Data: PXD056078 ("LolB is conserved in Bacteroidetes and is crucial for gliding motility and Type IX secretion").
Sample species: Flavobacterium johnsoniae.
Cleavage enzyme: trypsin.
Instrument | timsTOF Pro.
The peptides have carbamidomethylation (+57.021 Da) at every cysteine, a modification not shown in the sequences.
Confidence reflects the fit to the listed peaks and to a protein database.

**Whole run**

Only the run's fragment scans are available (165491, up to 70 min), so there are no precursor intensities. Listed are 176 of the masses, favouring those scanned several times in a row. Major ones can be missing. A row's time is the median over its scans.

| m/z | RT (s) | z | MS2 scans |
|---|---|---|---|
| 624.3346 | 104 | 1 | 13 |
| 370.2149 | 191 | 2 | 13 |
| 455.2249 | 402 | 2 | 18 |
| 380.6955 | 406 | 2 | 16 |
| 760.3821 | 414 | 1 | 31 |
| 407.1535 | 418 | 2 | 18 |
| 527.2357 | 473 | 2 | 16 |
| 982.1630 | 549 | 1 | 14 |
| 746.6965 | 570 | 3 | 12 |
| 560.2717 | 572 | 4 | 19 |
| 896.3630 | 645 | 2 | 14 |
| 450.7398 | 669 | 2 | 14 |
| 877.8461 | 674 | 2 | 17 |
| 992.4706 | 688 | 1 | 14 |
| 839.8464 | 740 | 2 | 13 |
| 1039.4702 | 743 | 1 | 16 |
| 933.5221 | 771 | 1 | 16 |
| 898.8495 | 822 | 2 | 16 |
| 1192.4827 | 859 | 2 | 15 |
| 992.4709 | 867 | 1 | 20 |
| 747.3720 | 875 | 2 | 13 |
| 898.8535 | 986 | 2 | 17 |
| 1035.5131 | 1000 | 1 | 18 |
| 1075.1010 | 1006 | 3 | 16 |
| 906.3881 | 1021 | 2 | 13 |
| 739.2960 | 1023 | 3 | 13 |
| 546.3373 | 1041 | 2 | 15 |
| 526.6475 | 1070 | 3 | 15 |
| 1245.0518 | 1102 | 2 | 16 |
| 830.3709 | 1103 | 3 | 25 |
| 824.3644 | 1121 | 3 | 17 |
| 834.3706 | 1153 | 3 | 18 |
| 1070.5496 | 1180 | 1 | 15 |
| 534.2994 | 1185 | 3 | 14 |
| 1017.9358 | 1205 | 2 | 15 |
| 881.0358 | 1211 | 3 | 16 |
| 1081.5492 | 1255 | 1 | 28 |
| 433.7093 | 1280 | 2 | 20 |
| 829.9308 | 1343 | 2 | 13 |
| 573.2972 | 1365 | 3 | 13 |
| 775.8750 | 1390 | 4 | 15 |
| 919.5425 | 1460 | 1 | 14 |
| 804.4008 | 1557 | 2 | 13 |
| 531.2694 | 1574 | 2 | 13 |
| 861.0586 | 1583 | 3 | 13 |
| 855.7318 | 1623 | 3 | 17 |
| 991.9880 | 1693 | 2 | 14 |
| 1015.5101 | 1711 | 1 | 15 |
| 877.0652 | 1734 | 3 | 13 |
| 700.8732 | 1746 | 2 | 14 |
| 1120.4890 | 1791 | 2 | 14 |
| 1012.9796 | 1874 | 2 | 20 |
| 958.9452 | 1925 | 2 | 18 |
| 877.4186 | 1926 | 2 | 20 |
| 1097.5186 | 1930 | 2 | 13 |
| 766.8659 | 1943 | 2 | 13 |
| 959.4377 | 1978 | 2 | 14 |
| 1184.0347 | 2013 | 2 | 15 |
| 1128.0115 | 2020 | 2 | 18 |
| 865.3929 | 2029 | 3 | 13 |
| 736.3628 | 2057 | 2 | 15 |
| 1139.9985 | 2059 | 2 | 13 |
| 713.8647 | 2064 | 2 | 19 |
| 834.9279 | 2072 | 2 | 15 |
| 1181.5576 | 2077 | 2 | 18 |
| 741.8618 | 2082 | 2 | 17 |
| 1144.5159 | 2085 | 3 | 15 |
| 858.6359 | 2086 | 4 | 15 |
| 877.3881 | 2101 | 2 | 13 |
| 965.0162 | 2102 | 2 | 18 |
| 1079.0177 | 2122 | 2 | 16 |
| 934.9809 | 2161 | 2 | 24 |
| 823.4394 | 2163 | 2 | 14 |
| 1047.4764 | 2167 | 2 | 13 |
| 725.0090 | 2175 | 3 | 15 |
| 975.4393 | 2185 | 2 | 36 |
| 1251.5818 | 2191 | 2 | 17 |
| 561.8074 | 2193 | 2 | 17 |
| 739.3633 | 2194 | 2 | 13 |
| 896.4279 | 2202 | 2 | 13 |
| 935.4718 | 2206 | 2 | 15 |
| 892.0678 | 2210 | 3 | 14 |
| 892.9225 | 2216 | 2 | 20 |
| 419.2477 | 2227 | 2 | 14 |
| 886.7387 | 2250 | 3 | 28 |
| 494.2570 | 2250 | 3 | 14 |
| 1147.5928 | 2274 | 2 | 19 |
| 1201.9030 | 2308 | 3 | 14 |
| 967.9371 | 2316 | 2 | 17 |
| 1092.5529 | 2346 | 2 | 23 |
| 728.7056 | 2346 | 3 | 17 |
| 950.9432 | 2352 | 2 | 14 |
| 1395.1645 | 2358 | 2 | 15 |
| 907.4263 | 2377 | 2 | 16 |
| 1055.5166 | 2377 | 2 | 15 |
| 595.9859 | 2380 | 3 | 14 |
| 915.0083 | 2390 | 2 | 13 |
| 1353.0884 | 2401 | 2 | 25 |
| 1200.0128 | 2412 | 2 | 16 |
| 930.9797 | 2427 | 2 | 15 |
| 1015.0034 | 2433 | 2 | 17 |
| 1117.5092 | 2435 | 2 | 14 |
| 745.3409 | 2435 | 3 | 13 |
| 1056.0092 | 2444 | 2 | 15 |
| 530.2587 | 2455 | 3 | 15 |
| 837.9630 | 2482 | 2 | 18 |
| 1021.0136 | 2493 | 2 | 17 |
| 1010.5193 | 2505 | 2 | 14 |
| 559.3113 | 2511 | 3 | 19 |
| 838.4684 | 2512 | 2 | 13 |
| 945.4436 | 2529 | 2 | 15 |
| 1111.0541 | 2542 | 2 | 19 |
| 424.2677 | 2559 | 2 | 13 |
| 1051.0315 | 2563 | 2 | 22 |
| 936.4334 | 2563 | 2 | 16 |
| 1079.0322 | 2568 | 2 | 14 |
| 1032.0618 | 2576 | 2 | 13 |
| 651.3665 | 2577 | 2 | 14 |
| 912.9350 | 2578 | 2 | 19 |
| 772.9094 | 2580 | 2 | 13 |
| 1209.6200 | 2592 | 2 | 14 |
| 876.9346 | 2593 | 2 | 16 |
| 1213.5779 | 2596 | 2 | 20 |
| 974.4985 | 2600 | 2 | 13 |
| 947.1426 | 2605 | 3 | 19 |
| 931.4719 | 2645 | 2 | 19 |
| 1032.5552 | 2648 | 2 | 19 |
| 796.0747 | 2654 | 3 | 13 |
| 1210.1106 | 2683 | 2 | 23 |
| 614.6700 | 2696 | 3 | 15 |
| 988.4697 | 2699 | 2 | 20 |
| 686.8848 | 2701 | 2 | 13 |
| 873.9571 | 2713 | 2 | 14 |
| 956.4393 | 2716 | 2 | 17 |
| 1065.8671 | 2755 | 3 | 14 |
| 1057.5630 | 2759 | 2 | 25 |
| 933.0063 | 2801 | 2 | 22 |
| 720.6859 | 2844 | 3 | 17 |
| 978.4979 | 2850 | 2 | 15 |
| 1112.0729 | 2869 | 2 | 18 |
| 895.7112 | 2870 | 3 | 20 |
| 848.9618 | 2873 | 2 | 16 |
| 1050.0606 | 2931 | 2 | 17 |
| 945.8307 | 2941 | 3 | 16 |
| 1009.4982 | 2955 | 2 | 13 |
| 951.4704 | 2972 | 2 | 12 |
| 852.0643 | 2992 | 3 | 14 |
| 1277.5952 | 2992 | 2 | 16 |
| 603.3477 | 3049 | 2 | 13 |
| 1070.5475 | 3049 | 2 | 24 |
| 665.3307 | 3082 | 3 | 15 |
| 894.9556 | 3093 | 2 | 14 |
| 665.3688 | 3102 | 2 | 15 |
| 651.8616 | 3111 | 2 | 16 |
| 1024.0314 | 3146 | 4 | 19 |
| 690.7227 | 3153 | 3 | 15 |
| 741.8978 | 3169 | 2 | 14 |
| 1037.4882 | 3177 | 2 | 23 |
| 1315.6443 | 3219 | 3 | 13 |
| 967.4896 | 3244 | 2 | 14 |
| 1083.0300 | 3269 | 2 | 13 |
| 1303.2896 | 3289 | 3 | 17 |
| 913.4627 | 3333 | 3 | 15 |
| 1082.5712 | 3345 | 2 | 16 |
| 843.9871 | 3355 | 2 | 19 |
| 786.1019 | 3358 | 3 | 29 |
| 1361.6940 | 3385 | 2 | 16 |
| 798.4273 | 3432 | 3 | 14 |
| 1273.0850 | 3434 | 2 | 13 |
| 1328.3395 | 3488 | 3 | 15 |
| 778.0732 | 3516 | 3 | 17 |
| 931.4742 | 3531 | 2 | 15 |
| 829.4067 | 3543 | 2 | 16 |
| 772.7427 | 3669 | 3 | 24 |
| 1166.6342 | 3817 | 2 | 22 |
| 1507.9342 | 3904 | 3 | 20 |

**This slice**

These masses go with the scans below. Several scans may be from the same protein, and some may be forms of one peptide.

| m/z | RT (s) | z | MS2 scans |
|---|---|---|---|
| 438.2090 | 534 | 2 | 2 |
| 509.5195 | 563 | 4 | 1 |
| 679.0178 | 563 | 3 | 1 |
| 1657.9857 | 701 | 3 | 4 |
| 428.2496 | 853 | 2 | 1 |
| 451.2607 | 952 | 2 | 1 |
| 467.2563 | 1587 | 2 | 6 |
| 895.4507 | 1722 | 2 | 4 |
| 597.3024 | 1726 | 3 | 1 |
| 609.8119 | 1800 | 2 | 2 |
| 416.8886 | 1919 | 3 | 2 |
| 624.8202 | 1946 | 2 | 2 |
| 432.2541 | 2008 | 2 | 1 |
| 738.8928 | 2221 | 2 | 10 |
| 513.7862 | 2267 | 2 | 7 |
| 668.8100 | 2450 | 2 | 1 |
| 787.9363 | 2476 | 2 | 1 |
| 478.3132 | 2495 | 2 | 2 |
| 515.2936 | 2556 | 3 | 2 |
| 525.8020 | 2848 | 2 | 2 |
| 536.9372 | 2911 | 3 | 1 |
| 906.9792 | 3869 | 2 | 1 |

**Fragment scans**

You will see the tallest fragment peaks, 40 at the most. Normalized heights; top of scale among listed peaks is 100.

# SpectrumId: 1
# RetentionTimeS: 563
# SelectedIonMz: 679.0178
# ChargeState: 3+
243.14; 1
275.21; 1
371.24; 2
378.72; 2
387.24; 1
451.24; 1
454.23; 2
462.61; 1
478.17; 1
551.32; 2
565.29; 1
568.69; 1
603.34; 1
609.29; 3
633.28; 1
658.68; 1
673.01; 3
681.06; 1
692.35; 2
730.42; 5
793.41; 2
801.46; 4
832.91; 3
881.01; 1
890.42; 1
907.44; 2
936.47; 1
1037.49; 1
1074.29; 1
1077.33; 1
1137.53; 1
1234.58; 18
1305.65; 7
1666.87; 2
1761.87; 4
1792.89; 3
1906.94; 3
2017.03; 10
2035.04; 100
Peaks accounted for:
275.21 y(2) +KK
692.35 y(6)
793.41 y(7) +T
907.44 y(8) +N
454.23 y(8)++
1137.53 y(10) +TE
1234.58 y(11) +P
832.91 y(15)++
1792.89 y(16) +K
1906.94 y(17) +N
243.14 b(2) +KN
371.24 b(3) +K
730.42 b(6) +PYV
801.46 b(7) +A
890.42 y(8)-NH3
936.47 b(17)-NH3++
673.01 prec-H2O+++
2035.04 prec
Peptide candidates: {"KNKPYVAPTENTNSTDKK": 0.99}
From: Phospholipid/cholesterol/gamma-HCH transport system substrate-binding protein (SAMN05444388_10254, A0A1M5IDS1)

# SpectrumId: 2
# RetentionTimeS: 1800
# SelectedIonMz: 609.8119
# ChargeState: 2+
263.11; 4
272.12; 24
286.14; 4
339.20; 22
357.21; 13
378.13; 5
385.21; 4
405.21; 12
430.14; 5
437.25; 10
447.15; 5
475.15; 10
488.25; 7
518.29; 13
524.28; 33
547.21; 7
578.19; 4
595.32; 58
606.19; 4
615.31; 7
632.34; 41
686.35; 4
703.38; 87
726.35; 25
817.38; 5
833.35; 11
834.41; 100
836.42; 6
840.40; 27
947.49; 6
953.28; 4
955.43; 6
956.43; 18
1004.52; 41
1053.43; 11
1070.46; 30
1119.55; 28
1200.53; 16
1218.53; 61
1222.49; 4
Peaks accounted for:
405.21 y(4)
518.29 y(5) +L
632.34 y(6) +N
703.38 y(7) +A
834.41 y(8) +M
947.49 y(9) +L
1004.52 y(10) +G
1119.55 y(11) +D
272.12 b(3) +VDG
385.21 b(4) +L
615.31 y(6)-NH3
686.35 y(7)-NH3
817.38 y(8)-NH3
357.21 a(4)
286.14 int. DGL
Peptide candidates: {"VDGLMANLNSGK": 0.99}
From: Phospholipid/cholesterol/gamma-HCH transport system substrate-binding protein (SAMN05444388_10254, A0A1M5IDS1)
Likely also present: FNDNMASYVR, charge 2, m/z 608.77; its peaks: y(3) 437.25, y(4) 524.28, y(5) 595.32, y(7) 840.40, y(8) 955.43

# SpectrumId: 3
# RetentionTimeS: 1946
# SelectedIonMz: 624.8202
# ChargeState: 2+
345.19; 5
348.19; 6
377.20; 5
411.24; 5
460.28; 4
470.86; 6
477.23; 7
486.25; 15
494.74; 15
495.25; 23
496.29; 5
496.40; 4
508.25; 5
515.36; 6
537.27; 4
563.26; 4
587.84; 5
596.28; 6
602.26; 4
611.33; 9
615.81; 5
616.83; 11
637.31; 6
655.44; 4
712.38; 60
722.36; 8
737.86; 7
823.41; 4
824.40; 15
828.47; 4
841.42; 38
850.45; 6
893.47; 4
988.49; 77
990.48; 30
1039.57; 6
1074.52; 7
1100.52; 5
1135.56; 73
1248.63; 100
Peaks accounted for:
496.29 y(4)
611.33 y(5) +D
712.38 y(6) +T
841.42 y(7) +E
988.49 y(8) +F
494.74 y(8)++
1135.56 y(9) +F
537.27 b(4)
1074.52 b(9)
823.41 y(7)-H2O
824.40 y(7)-NH3
615.81 prec-H2O++
Peptide candidates: {"IFFETDHLAR": 0.99}
From: TIGR02757 family protein (SAMN05444388_105197, A0A1M5P127)

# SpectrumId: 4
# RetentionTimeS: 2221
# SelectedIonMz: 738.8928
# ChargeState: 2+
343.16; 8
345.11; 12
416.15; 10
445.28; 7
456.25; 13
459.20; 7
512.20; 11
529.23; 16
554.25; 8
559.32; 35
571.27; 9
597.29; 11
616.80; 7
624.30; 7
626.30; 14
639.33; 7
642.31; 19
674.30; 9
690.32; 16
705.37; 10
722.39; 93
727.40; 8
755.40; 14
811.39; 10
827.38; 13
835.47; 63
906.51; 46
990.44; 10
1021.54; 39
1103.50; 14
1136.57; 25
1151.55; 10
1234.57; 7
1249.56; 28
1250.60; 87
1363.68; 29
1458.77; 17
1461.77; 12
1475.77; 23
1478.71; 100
Peaks accounted for:
445.28 y(4)
559.32 y(5) +N
722.39 y(6) +Y
835.47 y(7) +L
906.51 y(8) +A
1021.54 y(9) +D
1136.57 y(10) +D
1250.60 y(11) +N
1363.68 y(12) +L
456.25 b(4)
571.27 b(5) +D
642.31 b(6) +A
755.40 b(7) +L
616.80 y(11)-H2O++
554.25 b(5)-NH3
624.30 b(6)-H2O
727.40 a(7)
343.16 int. LND
Peptide candidates: {"LLNDDALYNNLAK": 0.99}
From: Phospholipid/cholesterol/gamma-HCH transport system substrate-binding protein (SAMN05444388_10254, A0A1M5IDS1)

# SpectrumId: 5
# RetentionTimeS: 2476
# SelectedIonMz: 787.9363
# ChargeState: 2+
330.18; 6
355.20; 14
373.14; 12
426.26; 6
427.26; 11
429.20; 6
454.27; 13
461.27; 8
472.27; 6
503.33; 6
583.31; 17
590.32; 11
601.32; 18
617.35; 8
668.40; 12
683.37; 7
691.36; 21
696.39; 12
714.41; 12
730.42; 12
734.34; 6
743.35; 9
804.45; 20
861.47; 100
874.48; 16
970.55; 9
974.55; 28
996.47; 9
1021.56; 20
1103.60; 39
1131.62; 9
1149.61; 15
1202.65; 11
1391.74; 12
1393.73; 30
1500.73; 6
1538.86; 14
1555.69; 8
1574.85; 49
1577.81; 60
Peaks accounted for:
461.27 y(5)
590.32 y(6) +E
691.36 y(7) +T
804.45 y(8) +L
861.47 y(9) +G
974.55 y(10) +L
1103.60 y(11) +E
1202.65 y(12) +V
472.27 b(5)
601.32 b(6) +E
714.41 b(7) +L
355.20 b(4)-H2O
454.27 b(5)-H2O
583.31 b(6)-H2O
696.39 b(7)-H2O
Peptide candidates: {"LASTVELGLTESLGGK": 0.99}
From: Phospholipid/cholesterol/gamma-HCH transport system substrate-binding protein (SAMN05444388_10254, A0A1M5IDS1)

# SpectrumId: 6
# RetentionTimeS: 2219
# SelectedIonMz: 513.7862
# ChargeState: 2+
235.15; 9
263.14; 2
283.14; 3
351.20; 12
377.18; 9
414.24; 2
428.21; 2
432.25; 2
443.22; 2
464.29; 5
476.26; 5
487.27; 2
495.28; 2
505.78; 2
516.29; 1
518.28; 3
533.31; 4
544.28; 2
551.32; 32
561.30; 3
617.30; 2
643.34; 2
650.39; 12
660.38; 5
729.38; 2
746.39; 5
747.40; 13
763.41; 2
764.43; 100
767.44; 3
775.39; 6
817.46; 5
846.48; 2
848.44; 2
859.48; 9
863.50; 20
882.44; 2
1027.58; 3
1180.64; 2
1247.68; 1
Peaks accounted for:
351.20 y(3) +FGK
464.29 y(4) +L
551.32 y(5) +S
650.39 y(6) +V
764.43 y(7) +N
863.50 y(8) +V
432.25 y(8)++
263.14 b(2) +YV
377.18 b(3) +N
476.26 b(4) +V
533.31 y(5)-H2O
747.40 y(7)-NH3
846.48 y(8)-NH3
235.15 a(2)
414.24 int. NVSL
Peptide candidates: {"YVNVSLFGK": 0.99}
From: Phospholipid/cholesterol/gamma-HCH transport system substrate-binding protein (SAMN05444388_10254, A0A1M5IDS1)

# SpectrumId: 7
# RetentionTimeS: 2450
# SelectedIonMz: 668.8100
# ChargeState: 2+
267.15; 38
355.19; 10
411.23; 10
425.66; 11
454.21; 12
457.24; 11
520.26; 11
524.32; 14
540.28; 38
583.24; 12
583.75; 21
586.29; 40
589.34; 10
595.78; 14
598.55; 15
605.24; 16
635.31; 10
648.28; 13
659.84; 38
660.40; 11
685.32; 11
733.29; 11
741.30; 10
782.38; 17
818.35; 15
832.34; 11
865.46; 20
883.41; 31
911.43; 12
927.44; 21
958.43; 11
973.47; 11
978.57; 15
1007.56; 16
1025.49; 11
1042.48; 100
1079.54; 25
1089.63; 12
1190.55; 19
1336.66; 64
Peaks accounted for:
457.24 y(3) +FYK
586.29 y(4) +E
927.44 y(7) +NNL
1042.48 y(8) +D
267.15 a(2)
Peptide candidates: {"FFDNNLEFYK": 0.90}
From: RteC protein (SAMN05444388_12515, A0A1M5W8J9)

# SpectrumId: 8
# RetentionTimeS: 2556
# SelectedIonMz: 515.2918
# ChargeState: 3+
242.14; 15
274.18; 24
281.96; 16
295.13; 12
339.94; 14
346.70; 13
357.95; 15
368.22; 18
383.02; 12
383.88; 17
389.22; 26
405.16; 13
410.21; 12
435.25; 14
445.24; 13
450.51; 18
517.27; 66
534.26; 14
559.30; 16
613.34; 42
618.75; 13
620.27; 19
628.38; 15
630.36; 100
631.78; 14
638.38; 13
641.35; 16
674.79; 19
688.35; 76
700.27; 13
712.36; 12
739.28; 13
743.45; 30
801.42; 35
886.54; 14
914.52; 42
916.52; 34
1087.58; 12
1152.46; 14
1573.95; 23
Peaks accounted for:
274.18 y(2) +VR
389.22 y(3) +D
517.27 y(4) +Q
630.36 y(5) +L
743.45 y(6) +L
559.30 b(5)
688.35 b(6) +E
914.52 b(8) +LL
613.34 y(5)-NH3
Peptide candidates: {"TSKELELLLQDVR": 0.99}
From: Phospholipid/cholesterol/gamma-HCH transport system substrate-binding protein (SAMN05444388_10254, A0A1M5IDS1)

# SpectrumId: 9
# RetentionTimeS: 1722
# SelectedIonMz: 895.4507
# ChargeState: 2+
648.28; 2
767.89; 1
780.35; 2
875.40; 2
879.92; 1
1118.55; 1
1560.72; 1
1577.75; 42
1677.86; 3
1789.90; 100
Peaks accounted for:
648.28 y(6)
875.40 y(8) +NL
1118.55 y(10) +DK
1577.75 y(14)
1560.72 y(14)-NH3
1789.90 prec
Peptide candidates: {"IVPNFTDKNLAEDGEK": 0.90}
From: Phospholipid/cholesterol/gamma-HCH transport system substrate-binding protein (SAMN05444388_10254, A0A1M5IDS1)

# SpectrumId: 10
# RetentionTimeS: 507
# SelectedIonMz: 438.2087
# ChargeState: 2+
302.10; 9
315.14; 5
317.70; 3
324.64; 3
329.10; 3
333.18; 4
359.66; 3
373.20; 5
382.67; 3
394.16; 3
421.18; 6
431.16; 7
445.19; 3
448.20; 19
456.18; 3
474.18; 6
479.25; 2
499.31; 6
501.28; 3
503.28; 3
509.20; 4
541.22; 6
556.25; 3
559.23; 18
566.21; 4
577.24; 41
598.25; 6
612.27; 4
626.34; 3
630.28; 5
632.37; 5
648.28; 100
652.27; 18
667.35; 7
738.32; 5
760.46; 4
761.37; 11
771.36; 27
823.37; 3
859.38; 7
Peaks accounted for:
333.18 y(3) +GEK
448.20 y(4) +D
577.24 y(5) +E
648.28 y(6) +A
324.64 y(6)++
761.37 y(7) +L
559.23 y(5)-H2O
630.28 y(6)-H2O
Peptide candidates: {"NLAEDGEK": 0.99}
From: Phospholipid/cholesterol/gamma-HCH transport system substrate-binding protein (SAMN05444388_10254, A0A1M5IDS1)

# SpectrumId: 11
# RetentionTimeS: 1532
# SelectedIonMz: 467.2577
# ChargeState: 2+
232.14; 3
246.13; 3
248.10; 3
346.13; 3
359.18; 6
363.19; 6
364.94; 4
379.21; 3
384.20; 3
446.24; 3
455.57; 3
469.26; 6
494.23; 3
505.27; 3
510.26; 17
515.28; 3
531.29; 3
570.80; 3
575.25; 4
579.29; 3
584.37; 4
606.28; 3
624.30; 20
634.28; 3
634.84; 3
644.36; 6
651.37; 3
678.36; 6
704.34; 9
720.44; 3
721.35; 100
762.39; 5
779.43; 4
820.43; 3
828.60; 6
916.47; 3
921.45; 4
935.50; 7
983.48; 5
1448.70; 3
Peaks accounted for:
363.19 y(3) +TDK
510.26 y(4) +F
624.30 y(5) +N
721.35 y(6) +P
820.43 y(7) +V
704.34 y(6)-NH3
359.18 int. PNF
575.25 int. PNFTD
Peptide candidates: {"IVPNFTDK": 0.99}
From: Phospholipid/cholesterol/gamma-HCH transport system substrate-binding protein (SAMN05444388_10254, A0A1M5IDS1)

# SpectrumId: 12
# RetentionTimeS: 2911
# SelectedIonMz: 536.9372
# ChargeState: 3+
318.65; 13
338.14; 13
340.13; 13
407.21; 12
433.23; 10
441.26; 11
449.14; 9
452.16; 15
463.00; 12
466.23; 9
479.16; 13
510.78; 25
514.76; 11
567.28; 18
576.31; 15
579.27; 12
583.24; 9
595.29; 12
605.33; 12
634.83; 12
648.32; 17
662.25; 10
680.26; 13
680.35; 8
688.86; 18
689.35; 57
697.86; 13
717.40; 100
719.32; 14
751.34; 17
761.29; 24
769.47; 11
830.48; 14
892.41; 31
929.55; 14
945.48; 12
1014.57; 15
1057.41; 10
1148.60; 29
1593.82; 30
Peaks accounted for:
441.26 y(3) +FFK
717.40 y(5) +YI
830.48 y(6) +I
1014.57 y(8) +SP
576.31 y(9)++ +H
697.86 y(11)++ +QD
892.41 b(8)
688.86 y(11)-H2O++
689.35 y(11)-NH3++
340.13 int. DHS
Peptide candidates: {"DVQDHSPIYIFFK": 0.99}
From: Hypothetical lipoprotein (Fjoh_3496, A5FE54)

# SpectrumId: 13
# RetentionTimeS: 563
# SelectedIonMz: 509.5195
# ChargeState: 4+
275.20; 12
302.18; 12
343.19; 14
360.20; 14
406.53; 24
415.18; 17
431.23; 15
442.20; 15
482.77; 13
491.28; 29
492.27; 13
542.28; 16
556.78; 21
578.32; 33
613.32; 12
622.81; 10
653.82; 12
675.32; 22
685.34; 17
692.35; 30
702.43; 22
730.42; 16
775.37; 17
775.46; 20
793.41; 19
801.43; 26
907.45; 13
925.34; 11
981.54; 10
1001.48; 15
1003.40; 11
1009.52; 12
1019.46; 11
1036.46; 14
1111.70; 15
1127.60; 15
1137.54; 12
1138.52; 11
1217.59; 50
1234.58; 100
The same neutral mass as scan 1, at another charge and at about the same time. The peaks in common include scan 1's b(6), y(6), y(7), y(8), y(10) and y(11).
Peaks accounted for:
491.28 y(4)
578.32 y(5) +S
692.35 y(6) +N
793.41 y(7) +T
907.45 y(8) +N
1137.54 y(10) +TE
1234.58 y(11) +P
730.42 b(6)
675.32 y(6)-NH3
1019.46 y(9)-NH3
775.37 y(14)-H2O++
981.54 b(9)-H2O
613.32 b(11)-NH3++
702.43 a(6)
431.23 int. PYVA
Peptide candidates: {"KNKPYVAPTENTNSTDKK": 0.90}
From: Phospholipid/cholesterol/gamma-HCH transport system substrate-binding protein (SAMN05444388_10254, A0A1M5IDS1)

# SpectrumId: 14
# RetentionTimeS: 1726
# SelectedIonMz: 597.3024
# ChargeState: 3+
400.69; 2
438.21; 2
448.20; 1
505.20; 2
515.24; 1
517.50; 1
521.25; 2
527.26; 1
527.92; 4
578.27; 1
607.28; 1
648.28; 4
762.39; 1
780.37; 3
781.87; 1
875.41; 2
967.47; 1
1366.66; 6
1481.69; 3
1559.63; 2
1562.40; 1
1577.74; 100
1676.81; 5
The same neutral mass as scan 9, in a different charge state and at about the same time. Recurring here: scan 9's y(6), y(8) and y(14).
Peaks accounted for:
448.20 y(4)
648.28 y(6) +AE
875.41 y(8) +NL
438.21 y(8)++
1366.66 y(12)
1577.74 y(14) +PN
1676.81 y(15) +V
780.37 y(14)-H2O++
Peptide candidates: {"IVPNFTDKNLAEDGEK": 0.90}
From: Phospholipid/cholesterol/gamma-HCH transport system substrate-binding protein (SAMN05444388_10254, A0A1M5IDS1)

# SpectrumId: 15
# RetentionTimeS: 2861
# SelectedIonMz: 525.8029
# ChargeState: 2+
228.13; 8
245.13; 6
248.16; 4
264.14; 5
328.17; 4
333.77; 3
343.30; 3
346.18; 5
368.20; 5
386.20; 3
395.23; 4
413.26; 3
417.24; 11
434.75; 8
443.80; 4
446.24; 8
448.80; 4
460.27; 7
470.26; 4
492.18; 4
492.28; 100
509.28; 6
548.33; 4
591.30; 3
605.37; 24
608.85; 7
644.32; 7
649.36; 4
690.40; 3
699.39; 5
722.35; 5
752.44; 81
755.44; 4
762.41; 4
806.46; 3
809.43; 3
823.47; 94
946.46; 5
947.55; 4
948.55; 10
Peaks accounted for:
248.16 y(2) +TK
395.23 y(3) +F
492.28 y(4) +P
605.37 y(5) +L
752.44 y(6) +F
823.47 y(7) +A
228.13 b(2) +NL
446.24 b(4) +AF
460.27 y(8)-NH3++
245.13 int. PF
328.17 int. PFT-H2O
346.18 int. PFT
Peptide candidates: {"NLAFLPFTK": 0.99}
From: Hypothetical lipoprotein (Fjoh_3496, A5FE54)

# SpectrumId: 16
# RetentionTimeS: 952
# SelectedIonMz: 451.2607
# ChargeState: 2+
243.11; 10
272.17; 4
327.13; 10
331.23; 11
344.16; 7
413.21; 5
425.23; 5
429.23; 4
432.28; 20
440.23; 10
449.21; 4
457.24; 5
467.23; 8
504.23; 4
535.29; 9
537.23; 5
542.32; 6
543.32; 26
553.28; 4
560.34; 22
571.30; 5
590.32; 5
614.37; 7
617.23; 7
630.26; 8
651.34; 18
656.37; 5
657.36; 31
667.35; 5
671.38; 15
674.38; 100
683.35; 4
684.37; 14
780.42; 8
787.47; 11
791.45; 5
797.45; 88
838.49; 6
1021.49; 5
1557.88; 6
Peaks accounted for:
331.23 y(3) +LAK
432.28 y(4) +T
560.34 y(5) +Q
674.38 y(6) +N
787.47 y(7) +L
684.37 b(6)
542.32 y(5)-H2O
543.32 y(5)-NH3
656.37 y(6)-H2O
657.36 y(6)-NH3
553.28 b(5)-H2O
667.35 b(6)-NH3
243.11 int. NQ
344.16 int. NQT
457.24 int. LNQT
Peptide candidates: {"NLNQTLAK": 0.99}
From: Phospholipid/cholesterol/gamma-HCH transport system substrate-binding protein (SAMN05444388_10254, A0A1M5IDS1)

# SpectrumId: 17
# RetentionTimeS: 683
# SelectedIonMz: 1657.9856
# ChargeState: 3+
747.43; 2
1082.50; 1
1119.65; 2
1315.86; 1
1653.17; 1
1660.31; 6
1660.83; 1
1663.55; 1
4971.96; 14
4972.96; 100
Peaks accounted for: no ion series assigned
Peptide candidates: unknown

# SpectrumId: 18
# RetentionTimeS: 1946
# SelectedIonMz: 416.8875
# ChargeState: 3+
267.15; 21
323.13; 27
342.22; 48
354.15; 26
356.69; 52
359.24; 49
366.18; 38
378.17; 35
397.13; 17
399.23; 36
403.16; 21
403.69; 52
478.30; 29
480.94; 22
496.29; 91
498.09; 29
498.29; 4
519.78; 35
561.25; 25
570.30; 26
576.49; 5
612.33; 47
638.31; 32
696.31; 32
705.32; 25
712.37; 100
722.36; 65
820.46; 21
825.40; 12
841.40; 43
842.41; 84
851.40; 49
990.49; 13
Peaks accounted for:
359.24 y(3) +LAR
496.29 y(4) +H
712.37 y(6) +TD
356.69 y(6)++
841.40 y(7) +E
638.31 b(5)
342.22 y(3)-NH3
Peptide candidates: {"IFFETDHLAR": 0.90}
From: TIGR02757 family protein (SAMN05444388_105197, A0A1M5P127)

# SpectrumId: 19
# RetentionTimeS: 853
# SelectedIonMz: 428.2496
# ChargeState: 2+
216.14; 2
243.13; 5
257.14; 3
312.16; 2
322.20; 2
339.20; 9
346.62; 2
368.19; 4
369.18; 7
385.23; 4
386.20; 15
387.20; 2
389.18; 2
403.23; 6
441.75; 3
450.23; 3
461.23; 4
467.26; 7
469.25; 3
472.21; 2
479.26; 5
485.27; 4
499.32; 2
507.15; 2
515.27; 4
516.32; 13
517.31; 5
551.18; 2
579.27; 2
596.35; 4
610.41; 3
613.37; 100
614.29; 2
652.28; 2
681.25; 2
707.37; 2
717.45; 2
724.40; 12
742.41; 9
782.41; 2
Peaks accounted for:
403.23 y(3) +QQK
516.32 y(4) +I
613.37 y(5) +P
742.41 y(6) +E
243.13 b(2) +IE
386.20 y(3)-NH3
596.35 y(5)-NH3
724.40 y(6)-H2O
339.20 int. PIQ
467.26 int. PIQQ
Peptide candidates: {"IEPIQQK": 0.85}
From: Phospholipid/cholesterol/gamma-HCH transport system substrate-binding protein (SAMN05444388_10254, A0A1M5IDS1)

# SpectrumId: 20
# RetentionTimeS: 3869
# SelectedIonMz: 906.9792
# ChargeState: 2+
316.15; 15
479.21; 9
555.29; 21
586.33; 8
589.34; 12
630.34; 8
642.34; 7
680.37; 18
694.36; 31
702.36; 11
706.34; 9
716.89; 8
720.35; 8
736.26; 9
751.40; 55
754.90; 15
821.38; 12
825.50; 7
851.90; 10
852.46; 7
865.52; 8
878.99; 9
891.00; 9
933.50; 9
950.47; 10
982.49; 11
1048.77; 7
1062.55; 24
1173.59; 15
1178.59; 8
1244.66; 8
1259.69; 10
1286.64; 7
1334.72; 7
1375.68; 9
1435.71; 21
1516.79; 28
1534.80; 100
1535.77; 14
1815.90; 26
Peaks accounted for:
555.29 y(4)
751.40 y(6) +PV
1334.72 y(11)
316.15 b(3) +DVT
479.21 b(4) +Y
706.34 b(6) +NL
821.38 b(7) +D
1062.55 b(9) +KL
694.36 b(12)++ +PVE
1534.80 b(13) +F
1516.79 b(13)-H2O
Peptide candidates: {"DVTYNLDKLPVEFIF": 0.99}
From: Hypothetical lipoprotein (Fjoh_3496, A5FE54)

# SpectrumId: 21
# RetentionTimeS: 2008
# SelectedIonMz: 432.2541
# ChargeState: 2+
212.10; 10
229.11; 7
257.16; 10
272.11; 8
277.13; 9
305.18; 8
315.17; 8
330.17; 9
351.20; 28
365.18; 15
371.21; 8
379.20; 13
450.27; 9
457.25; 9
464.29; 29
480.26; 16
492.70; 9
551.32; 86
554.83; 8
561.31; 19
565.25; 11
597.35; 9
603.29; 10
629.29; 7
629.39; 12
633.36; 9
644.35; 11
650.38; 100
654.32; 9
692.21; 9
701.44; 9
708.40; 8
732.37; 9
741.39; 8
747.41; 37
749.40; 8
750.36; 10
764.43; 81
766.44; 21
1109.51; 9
Against scan 6, the neutral mass is about 163.06 Da lighter. The peaks in common include scan 6's y(3), y(4), y(5), y(6) and y(7).
Peaks accounted for:
351.20 y(3) +FGK
464.29 y(4) +L
551.32 y(5) +S
650.38 y(6) +V
764.43 y(7) +N
633.36 y(6)-NH3
747.41 y(7)-NH3
Peptide candidates: {"VNVSLFGK": 0.99}
From: Phospholipid/cholesterol/gamma-HCH transport system substrate-binding protein (SAMN05444388_10254, A0A1M5IDS1)

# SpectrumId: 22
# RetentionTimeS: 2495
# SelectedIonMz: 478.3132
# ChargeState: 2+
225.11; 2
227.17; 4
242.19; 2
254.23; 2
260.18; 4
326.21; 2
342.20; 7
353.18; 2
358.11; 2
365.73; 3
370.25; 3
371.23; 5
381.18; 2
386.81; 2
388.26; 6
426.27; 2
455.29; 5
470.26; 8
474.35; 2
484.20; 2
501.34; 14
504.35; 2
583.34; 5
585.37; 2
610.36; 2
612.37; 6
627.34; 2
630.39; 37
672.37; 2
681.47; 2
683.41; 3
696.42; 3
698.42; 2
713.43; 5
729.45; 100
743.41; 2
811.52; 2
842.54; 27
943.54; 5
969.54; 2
Peaks accounted for:
388.26 y(3) +QLK
501.34 y(4) +L
630.39 y(5) +E
729.45 y(6) +V
842.54 y(7) +L
227.17 b(2) +LL
455.29 b(4) +VE
696.42 b(6) +LQ
242.19 y(2)-H2O
371.23 y(3)-NH3
612.37 y(5)-H2O
342.20 int. LVE
470.26 int. VELQ
Peptide candidates: {"LLVELQLK": 0.99}
From: Phospholipid/cholesterol/gamma-HCH transport system substrate-binding protein (SAMN05444388_10254, A0A1M5IDS1)

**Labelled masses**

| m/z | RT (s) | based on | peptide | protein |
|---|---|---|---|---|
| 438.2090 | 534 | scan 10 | NLAEDGEK | Phospholipid/cholesterol/gamma-HCH transport system substrate-binding protein (A0A1M5IDS1) |
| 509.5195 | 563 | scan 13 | KNKPYVAPTENTNSTDKK | Phospholipid/cholesterol/gamma-HCH transport system substrate-binding protein (A0A1M5IDS1) |
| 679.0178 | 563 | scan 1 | KNKPYVAPTENTNSTDKK | Phospholipid/cholesterol/gamma-HCH transport system substrate-binding protein (A0A1M5IDS1) |
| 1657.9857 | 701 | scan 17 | no label | - |
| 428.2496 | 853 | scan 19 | IEPIQQK | Phospholipid/cholesterol/gamma-HCH transport system substrate-binding protein (A0A1M5IDS1) |
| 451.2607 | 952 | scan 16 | NLNQTLAK | Phospholipid/cholesterol/gamma-HCH transport system substrate-binding protein (A0A1M5IDS1) |
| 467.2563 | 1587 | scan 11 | IVPNFTDK | Phospholipid/cholesterol/gamma-HCH transport system substrate-binding protein (A0A1M5IDS1) |
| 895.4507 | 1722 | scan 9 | IVPNFTDKNLAEDGEK | Phospholipid/cholesterol/gamma-HCH transport system substrate-binding protein (A0A1M5IDS1) |
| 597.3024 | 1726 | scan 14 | IVPNFTDKNLAEDGEK | Phospholipid/cholesterol/gamma-HCH transport system substrate-binding protein (A0A1M5IDS1) |
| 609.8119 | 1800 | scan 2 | VDGLMANLNSGK | Phospholipid/cholesterol/gamma-HCH transport system substrate-binding protein (A0A1M5IDS1) |
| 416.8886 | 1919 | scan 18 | IFFETDHLAR | TIGR02757 family protein (A0A1M5P127) |
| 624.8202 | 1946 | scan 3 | IFFETDHLAR | TIGR02757 family protein (A0A1M5P127) |
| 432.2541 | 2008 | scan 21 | VNVSLFGK | Phospholipid/cholesterol/gamma-HCH transport system substrate-binding protein (A0A1M5IDS1) |
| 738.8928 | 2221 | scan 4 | LLNDDALYNNLAK | Phospholipid/cholesterol/gamma-HCH transport system substrate-binding protein (A0A1M5IDS1) |
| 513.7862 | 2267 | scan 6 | YVNVSLFGK | Phospholipid/cholesterol/gamma-HCH transport system substrate-binding protein (A0A1M5IDS1) |
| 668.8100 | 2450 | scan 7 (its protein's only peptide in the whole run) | FFDNNLEFYK | RteC protein (A0A1M5W8J9) (rests on one peptide) |
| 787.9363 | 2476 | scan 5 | LASTVELGLTESLGGK | Phospholipid/cholesterol/gamma-HCH transport system substrate-binding protein (A0A1M5IDS1) |
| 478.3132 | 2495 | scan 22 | LLVELQLK | Phospholipid/cholesterol/gamma-HCH transport system substrate-binding protein (A0A1M5IDS1) |
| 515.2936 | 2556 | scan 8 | TSKELELLLQDVR | Phospholipid/cholesterol/gamma-HCH transport system substrate-binding protein (A0A1M5IDS1) |
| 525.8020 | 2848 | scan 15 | NLAFLPFTK | Hypothetical lipoprotein (A5FE54) |
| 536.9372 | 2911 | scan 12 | DVQDHSPIYIFFK | Hypothetical lipoprotein (A5FE54) |
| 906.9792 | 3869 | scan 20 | DVTYNLDKLPVEFIF | Hypothetical lipoprotein (A5FE54) |

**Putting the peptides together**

- Scans 1, 2, 4, 5, 6, 8, 9, 10, 11, 13, 14, 16, 19, 21 and 22: 13 peptides of Phospholipid/cholesterol/gamma-HCH transport system substrate-binding protein (SAMN05444388_10254, A0A1M5IDS1). These scans cover residues 77-84, 110-148, 239-258, 264-289 and 295-321 of its 321 residues.
- Scans 12, 15 and 20: 3 peptides of Hypothetical lipoprotein (Fjoh_3496, A5FE54). These scans cover residues 33-45, 114-122 and 196-210 of its 210 residues.